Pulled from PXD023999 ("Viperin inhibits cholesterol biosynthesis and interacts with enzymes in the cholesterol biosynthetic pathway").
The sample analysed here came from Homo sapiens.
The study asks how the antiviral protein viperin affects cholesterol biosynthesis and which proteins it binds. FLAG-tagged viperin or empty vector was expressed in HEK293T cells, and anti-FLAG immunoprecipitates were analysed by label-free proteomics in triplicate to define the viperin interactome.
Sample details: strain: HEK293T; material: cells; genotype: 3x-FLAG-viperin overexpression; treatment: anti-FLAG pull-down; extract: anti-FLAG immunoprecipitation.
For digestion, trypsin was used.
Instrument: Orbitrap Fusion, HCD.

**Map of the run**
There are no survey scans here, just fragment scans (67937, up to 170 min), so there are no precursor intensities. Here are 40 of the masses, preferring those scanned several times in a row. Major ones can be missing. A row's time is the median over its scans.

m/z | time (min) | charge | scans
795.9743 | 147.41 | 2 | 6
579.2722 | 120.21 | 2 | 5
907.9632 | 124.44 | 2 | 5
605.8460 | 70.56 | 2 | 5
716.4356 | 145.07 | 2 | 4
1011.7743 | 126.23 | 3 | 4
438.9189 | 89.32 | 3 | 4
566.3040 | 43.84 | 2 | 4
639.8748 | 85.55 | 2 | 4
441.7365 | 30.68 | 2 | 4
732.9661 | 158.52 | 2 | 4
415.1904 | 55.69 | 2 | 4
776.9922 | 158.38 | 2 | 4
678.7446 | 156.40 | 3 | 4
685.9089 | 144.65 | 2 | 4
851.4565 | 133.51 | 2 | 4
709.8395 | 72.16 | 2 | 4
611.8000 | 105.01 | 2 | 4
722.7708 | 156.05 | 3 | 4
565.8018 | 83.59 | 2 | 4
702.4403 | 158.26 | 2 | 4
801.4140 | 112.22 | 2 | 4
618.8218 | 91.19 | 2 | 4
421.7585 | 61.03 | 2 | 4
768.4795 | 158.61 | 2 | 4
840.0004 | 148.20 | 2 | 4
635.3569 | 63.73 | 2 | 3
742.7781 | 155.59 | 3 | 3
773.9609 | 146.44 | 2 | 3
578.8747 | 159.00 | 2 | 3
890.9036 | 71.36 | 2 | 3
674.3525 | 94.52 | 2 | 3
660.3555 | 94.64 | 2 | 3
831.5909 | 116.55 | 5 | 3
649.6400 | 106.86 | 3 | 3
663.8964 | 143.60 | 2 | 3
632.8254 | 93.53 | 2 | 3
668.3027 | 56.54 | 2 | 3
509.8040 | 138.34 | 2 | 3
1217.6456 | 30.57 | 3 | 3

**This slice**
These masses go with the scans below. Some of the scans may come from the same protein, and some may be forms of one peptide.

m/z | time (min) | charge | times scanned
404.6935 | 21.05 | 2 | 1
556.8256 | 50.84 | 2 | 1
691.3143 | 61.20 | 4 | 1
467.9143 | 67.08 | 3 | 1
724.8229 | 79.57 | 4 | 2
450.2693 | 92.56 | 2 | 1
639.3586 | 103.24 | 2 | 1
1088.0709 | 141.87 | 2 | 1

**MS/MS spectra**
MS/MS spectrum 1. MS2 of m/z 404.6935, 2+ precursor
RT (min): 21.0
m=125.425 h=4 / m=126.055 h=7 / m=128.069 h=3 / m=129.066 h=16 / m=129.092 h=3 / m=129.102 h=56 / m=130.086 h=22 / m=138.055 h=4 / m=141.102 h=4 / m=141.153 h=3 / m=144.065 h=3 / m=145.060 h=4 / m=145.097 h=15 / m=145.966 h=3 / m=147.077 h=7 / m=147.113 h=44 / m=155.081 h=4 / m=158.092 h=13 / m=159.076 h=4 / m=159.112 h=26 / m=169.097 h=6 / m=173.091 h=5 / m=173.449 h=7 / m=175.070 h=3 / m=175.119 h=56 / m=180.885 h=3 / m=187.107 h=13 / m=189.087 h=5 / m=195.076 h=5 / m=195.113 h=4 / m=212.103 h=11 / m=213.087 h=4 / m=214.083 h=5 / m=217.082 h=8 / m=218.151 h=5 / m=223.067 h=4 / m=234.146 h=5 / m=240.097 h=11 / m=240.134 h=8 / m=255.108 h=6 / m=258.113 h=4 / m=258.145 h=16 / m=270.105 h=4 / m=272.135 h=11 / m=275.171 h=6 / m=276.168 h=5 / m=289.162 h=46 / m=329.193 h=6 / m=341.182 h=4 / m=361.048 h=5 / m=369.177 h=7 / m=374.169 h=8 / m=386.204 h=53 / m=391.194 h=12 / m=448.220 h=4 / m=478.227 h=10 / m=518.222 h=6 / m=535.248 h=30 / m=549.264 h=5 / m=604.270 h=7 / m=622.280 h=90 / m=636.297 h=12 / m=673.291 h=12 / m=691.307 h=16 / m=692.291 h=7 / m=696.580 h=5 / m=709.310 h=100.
Peak labels: y7 709.310, y6 622.280, y1 175.119, y5 535.248, a2 159.112, y7-H2O 691.307, y1-NH3 158.092, b2 187.107, y3 391.194, y4 478.227, y3-NH3 374.169, internal-SE 217.082, internal-SS-CO 147.077, y6-H2O 604.270, y7-NH3 692.291, y5-NH3 518.222, b2-H2O 169.097, internal-SE-CO 189.087, internal-SG 145.060, internal-SS 175.070
Ranking:
1. VSSGSSER (99%)
From: Cytokine-like nuclear factor N-PAC (GLYR1, Q49A26)

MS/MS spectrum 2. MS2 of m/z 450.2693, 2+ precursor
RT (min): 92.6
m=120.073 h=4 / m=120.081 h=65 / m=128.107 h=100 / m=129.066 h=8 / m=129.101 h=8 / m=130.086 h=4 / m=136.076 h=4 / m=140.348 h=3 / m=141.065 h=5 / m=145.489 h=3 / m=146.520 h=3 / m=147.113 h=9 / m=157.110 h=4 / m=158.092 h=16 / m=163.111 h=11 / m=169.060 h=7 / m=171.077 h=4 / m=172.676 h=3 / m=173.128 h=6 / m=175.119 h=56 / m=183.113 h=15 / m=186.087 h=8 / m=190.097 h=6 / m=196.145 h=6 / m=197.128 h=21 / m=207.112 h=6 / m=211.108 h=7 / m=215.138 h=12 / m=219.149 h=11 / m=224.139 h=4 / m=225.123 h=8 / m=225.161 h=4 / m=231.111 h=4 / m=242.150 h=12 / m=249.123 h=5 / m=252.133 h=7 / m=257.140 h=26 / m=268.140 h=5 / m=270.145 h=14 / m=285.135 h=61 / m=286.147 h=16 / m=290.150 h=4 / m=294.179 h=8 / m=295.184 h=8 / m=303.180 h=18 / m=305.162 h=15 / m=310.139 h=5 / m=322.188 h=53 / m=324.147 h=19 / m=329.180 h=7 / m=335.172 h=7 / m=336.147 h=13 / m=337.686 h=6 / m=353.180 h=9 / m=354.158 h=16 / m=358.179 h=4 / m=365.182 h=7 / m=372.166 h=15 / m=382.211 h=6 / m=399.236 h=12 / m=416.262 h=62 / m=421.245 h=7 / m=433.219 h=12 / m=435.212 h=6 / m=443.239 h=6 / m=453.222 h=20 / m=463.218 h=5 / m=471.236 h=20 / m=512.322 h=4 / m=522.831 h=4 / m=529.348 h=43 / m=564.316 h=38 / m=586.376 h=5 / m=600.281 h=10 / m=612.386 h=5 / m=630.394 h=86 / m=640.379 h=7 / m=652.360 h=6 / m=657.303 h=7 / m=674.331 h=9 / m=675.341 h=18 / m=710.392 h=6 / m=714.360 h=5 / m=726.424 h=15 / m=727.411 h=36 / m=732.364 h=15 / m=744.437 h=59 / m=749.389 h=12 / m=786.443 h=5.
Peak labels: y3 416.262, y1 175.119, y4 529.348, y2 303.180, y2-NH3 286.147, y1-NH3 158.092, b2 242.150, y3-NH3 399.236, b3-H2O 353.180, b2-NH3 225.123, y5-H2O 640.379, y6 786.443, y4-NH3 512.322, b2-H2O 224.139, y1-H2O 157.110
Ranking:
1. IQEILQR (50%)
2. LQELLQR (50%)
From: Aquaporin-7 (AQP7, O14520) (or a close relative)

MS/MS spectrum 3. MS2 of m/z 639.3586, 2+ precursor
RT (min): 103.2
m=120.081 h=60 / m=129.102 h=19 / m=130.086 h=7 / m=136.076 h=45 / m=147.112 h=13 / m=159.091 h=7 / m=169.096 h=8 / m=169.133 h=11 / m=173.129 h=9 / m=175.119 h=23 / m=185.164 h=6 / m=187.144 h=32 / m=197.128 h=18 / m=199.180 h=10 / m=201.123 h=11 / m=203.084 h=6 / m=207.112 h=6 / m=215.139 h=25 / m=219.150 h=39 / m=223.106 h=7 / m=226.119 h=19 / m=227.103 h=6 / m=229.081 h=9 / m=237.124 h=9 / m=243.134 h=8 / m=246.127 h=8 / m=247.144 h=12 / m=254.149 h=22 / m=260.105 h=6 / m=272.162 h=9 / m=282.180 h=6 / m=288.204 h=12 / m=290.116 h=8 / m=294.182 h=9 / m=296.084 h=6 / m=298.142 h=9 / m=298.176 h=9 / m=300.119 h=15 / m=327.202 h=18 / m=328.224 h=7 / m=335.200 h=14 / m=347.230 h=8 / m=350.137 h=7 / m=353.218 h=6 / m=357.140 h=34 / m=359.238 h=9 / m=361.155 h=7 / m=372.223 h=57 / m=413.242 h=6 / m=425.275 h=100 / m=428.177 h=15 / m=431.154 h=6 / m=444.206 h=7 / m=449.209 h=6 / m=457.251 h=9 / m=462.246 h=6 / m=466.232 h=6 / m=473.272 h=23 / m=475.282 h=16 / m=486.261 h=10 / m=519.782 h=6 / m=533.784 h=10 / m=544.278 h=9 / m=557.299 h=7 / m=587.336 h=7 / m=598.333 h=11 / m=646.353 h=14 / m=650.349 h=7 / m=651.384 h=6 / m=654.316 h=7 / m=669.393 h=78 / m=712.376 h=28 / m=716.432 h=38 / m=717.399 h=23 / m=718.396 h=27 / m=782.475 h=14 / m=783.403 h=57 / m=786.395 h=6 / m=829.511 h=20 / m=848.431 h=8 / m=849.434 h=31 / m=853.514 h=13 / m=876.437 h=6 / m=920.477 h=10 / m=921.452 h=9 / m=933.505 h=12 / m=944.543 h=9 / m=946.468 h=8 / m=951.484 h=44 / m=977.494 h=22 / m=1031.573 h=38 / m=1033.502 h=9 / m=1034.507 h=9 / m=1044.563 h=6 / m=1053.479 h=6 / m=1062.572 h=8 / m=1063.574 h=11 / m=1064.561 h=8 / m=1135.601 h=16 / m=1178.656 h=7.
Peak labels: imm(F) 120.081, a2 219.150, y10 1031.573, y7 716.432, y8 829.511, y1-H2O 129.102, y4 475.282, y1 147.112, b2 247.144, b5-H2O 544.278, y9 944.543, y3 347.230, y11 1178.656, y1-NH3 130.086, b4 449.209
Ranking:
1. VFSDIGAIQSLK (99%)
From: NAD(+) hydrolase SARM1 (SARM1, Q6SZW1)

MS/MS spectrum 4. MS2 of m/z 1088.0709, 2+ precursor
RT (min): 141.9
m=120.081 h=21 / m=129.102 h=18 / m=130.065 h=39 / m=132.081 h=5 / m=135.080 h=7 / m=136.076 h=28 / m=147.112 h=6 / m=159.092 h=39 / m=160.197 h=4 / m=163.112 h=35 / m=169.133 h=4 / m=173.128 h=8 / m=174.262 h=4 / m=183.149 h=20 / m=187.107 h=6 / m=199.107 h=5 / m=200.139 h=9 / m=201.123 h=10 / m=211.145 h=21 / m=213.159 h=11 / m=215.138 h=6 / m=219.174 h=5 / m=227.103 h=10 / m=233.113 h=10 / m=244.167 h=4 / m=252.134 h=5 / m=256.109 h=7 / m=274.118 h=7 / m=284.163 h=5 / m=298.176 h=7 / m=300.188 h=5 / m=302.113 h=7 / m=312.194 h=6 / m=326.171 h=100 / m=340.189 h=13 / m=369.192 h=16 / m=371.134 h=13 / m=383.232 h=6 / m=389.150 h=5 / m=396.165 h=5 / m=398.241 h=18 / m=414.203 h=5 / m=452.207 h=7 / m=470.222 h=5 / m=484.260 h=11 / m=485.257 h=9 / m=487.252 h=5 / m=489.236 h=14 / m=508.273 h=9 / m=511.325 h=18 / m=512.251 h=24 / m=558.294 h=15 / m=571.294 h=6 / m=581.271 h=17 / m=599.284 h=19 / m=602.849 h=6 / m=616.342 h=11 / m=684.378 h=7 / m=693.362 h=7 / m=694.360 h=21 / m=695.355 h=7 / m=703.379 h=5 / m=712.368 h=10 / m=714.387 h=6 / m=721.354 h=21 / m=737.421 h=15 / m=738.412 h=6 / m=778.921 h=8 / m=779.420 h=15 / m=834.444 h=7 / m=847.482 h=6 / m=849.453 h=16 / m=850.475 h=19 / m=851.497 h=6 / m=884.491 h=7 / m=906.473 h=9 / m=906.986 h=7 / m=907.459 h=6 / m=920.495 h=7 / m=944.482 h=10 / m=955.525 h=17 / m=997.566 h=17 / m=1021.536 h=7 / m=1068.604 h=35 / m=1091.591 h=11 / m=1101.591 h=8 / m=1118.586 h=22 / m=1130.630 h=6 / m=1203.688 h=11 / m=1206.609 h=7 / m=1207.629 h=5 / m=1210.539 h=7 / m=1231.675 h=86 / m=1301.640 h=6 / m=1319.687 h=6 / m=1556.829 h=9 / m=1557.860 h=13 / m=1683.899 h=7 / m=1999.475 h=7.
Peak labels: internal-PLD 326.171, b11 1231.675, imm(W) 159.092, b10 1068.604, imm(Y) 136.076, internal-PLDW 512.251, b2 211.145, internal-PELFAY 721.354, imm(F) 120.081, a2 183.149, internal-PLDWS 599.284, b5 511.325, internal-PTAK 398.241, b9 997.566, internal-PELFA 558.294, b7 737.421, internal-YPLD 489.236, internal-PEL 340.189, b11(2+) 616.342, internal-PLDWSI 712.368, y8 944.482, y2 233.113, b14 1556.829, b16-H2O(2+) 906.473, b14(2+) 778.921, b18(2+) 1021.536, b4 383.232, b3 312.194, internal-PELF 487.252
Ranking:
1. IPTAKPELFAYPLDWSIVD (98%)
From: RNA-binding protein 25 (RBM25, P49756)

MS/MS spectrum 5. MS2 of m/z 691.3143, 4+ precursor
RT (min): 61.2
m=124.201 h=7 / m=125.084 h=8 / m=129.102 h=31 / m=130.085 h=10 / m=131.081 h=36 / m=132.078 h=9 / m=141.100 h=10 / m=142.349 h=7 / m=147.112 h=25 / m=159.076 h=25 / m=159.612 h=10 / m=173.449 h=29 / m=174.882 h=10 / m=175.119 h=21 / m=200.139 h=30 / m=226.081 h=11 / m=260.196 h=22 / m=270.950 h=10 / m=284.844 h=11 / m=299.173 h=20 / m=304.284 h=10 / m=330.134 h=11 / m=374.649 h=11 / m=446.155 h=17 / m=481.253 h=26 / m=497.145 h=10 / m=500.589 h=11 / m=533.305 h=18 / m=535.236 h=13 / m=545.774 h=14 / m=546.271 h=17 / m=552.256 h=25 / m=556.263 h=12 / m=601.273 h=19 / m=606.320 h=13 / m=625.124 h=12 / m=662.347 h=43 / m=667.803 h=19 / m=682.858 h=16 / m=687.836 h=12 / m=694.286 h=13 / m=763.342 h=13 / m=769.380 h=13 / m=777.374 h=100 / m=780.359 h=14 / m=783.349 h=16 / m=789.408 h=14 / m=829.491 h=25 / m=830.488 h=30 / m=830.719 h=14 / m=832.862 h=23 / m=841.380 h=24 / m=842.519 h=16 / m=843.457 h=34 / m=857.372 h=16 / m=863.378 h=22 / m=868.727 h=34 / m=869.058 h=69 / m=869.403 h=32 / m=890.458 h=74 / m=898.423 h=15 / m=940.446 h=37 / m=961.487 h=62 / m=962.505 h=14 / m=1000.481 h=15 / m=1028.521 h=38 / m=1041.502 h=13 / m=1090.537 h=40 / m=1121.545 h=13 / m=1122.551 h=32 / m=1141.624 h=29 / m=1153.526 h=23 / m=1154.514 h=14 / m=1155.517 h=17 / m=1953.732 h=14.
Peak labels: y6 777.374, y7 890.458, y23(3+) M+1 869.058, y8 961.487, y5 662.347, y9 1090.537, a2 131.081, y23(3+) 868.727, y8(2+) 481.253, b2 159.076, y14(2+) 832.862, b24(3+) 863.378, y1 175.119, y11(2+) 667.803, y4 533.305, internal-TNDD 446.155, y9(2+) M+1 546.271, y9(2+) 545.774
Ranking:
1. ASN(deam)GNARPETVTNDDEEALDEETKR (30%)
2. ASNGN(deam)ARPETVTNDDEEALDEETKR (5%)
From: RNA-binding protein 25 (RBM25, P49756), if the peptide is right

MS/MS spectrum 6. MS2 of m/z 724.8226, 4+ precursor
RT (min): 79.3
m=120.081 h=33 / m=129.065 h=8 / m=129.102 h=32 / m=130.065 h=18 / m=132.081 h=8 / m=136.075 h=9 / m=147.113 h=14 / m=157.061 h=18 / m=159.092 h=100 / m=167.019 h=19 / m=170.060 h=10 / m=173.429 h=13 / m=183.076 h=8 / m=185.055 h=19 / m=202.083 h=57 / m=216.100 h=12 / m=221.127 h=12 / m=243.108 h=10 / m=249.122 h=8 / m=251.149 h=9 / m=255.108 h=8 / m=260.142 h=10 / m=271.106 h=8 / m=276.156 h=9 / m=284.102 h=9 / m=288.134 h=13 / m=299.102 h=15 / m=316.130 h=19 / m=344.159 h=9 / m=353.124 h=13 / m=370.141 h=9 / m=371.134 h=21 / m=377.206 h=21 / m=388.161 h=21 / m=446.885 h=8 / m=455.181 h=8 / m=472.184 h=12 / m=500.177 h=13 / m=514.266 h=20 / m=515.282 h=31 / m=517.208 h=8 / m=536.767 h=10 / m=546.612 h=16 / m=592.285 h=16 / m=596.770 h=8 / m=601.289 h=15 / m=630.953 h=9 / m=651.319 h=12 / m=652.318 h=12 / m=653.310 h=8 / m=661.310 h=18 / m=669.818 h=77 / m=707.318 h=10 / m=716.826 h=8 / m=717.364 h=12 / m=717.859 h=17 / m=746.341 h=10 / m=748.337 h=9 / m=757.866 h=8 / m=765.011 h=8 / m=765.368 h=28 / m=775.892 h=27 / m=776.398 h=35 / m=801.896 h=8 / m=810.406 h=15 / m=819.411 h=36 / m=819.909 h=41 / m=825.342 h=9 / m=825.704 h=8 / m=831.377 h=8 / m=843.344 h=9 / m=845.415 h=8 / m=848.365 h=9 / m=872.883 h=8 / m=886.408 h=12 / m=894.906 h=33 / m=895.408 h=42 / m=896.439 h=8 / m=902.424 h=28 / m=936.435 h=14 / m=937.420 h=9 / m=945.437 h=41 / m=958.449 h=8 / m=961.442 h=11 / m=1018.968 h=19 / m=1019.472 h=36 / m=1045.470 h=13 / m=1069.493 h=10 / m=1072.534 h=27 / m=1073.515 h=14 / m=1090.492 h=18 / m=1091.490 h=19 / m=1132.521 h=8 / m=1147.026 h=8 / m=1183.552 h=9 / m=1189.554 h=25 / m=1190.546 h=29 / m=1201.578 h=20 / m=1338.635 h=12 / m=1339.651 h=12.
Peak labels: imm(W) 159.092, y11(2+) 669.818, b2 202.083, y15(2+) M+1 895.408, y16(2+) 945.437, y14(2+) M+1 819.909, y17(2+) M+1 1019.472, y14(2+) 819.411, y13(2+) M+1 776.398, imm(F) 120.081, y15(2+) 894.906, y1-H2O 129.102, y21(2+) 1190.546, y7 902.424, y6 765.368, y13(2+) 775.892, y9 1072.534, b3 388.161, b3-NH3 371.134, y3 377.206, y10 1201.578, y4 514.266, y17(2+) 1018.968, b2-NH3 185.055, internal-WE 316.130, y11-NH3(2+) 661.310, y12-NH3(2+) 717.859, y14(3+) 546.612, y10-H2O(2+) 592.285, y14-H2O(2+) 810.406, y10(2+) 601.289, y1 147.113, y16-H2O(2+) 936.435, internal-WE-CO 288.134, b4-NH3 500.177, y12-H2O(2+) 717.364, y5 651.319, y11 1338.635, internal-NT 216.100, y15-NH3(2+) 886.408, y9(2+) 536.767, internal-AGN 243.108, y18(2+) 1069.493, y10-H2O 1183.552, internal-AGNT 344.159, b15(2+) 848.365, y6-NH3 748.337, y2 276.156, internal-LH 251.149, internal-AG 129.065, y11(3+) 446.885, b4 517.208, y4-NH3(2+) 249.122
Ranking:
1. SNWEAGNTFTC(triox)SVLHEGLHNHHTEK (90%)

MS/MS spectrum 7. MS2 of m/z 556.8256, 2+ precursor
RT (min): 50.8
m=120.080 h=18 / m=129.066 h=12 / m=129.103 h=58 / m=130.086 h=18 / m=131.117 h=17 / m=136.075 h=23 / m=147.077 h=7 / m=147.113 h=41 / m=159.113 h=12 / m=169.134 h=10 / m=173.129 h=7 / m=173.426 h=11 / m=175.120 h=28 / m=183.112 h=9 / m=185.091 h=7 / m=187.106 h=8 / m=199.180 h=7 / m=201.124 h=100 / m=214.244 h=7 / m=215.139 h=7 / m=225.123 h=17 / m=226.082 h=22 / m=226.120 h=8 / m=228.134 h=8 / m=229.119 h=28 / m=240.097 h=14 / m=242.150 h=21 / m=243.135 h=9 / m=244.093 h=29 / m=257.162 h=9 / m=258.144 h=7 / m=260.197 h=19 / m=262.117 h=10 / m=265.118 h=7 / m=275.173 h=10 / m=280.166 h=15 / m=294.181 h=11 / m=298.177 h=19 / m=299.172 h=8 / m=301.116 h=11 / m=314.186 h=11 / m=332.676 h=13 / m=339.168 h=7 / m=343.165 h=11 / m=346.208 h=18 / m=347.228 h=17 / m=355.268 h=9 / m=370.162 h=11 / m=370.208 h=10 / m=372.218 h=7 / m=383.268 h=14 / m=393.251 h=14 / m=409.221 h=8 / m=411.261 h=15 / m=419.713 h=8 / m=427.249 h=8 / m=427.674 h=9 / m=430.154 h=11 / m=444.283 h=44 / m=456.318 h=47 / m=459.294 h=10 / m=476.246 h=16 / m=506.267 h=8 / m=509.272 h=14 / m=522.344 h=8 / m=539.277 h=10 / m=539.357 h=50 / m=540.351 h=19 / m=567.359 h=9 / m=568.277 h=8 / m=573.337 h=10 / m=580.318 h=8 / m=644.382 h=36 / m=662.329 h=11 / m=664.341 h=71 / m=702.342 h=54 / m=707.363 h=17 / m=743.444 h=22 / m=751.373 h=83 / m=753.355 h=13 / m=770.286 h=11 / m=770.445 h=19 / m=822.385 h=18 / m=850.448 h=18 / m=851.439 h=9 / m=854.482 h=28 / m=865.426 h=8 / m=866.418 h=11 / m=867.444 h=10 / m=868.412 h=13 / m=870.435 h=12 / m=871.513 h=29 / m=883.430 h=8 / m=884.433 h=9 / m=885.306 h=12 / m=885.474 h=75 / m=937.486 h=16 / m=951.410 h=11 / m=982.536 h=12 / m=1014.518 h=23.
Peak labels: y1-H2O 129.103, y1 147.113, y6 644.382, y8 871.513, y8-NH3 854.482, y7 743.444, b2 242.150, y3 346.208, y1-NH3 130.086, b2-NH3 225.123, y9-NH3 982.536, y2 275.173, y5 573.337, b3 370.208, y4 459.294, y2-H2O 257.162, y2-NH3 258.144
Ranking:
1. IQQVANIAQK (99%)
From: Cytoplasmic dynein 2 heavy chain 1 (DYNC2H1, Q8NCM8)

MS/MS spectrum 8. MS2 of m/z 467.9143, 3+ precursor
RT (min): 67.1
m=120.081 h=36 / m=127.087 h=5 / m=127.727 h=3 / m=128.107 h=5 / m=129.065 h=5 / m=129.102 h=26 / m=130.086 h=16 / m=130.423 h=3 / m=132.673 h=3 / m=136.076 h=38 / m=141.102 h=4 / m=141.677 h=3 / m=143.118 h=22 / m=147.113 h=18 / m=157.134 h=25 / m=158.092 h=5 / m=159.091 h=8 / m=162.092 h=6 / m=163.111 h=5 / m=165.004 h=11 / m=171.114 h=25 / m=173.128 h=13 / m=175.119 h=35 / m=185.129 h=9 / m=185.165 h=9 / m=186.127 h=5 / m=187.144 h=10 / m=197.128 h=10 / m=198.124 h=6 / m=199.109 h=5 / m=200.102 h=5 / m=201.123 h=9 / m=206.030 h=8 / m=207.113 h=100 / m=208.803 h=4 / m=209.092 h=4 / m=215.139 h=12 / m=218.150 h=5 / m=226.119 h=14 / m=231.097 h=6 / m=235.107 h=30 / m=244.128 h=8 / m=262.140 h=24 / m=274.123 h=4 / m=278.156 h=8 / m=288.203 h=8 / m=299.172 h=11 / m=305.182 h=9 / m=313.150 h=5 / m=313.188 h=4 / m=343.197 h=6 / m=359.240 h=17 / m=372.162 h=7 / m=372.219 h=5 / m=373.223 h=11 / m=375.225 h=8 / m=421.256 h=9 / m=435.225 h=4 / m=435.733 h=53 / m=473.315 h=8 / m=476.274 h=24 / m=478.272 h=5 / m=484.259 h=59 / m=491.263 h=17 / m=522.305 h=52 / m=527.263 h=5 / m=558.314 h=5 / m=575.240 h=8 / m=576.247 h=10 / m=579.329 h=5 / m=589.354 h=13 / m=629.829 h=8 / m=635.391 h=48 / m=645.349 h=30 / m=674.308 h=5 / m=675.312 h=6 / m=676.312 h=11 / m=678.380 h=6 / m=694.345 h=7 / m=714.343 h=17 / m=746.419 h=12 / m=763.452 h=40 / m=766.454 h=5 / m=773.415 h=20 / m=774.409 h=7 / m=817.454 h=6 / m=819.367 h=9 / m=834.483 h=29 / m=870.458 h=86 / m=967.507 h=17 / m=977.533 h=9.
Peak labels: a2 207.113, y7 870.458, y8(2+) 484.259, y7(2+) 435.733, imm(F) 120.081, y1 175.119, y5 645.349, b2 235.107, y8 967.507, y3 421.256, y4 558.314, internal-PQS 313.150, y1-NH3 158.092, b4 435.225
Ranking:
1. SFVTPPQSHFVR (99%)
From: RecQ-like DNA helicase BLM (BLM, P54132)

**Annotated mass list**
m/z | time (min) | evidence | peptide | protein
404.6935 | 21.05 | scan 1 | VSSGSSER | GLYR1
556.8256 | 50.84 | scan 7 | IQQVANIAQK | DYNC2H1
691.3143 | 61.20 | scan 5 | ASN(deam)GNARPETVTNDDEEALDEETKR (only a guess) | RBM25, if the peptide is right
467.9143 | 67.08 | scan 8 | SFVTPPQSHFVR | BLM
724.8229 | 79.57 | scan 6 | SNWEAGNTFTC(triox)SVLHEGLHNHHTEK | -
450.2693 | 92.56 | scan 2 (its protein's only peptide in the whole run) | IQEILQR (I or L uncertain) | AQP7 (or a close relative) (rests on one peptide)
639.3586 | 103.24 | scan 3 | VFSDIGAIQSLK | SARM1
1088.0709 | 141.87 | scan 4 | IPTAKPELFAYPLDWSIVD | RBM25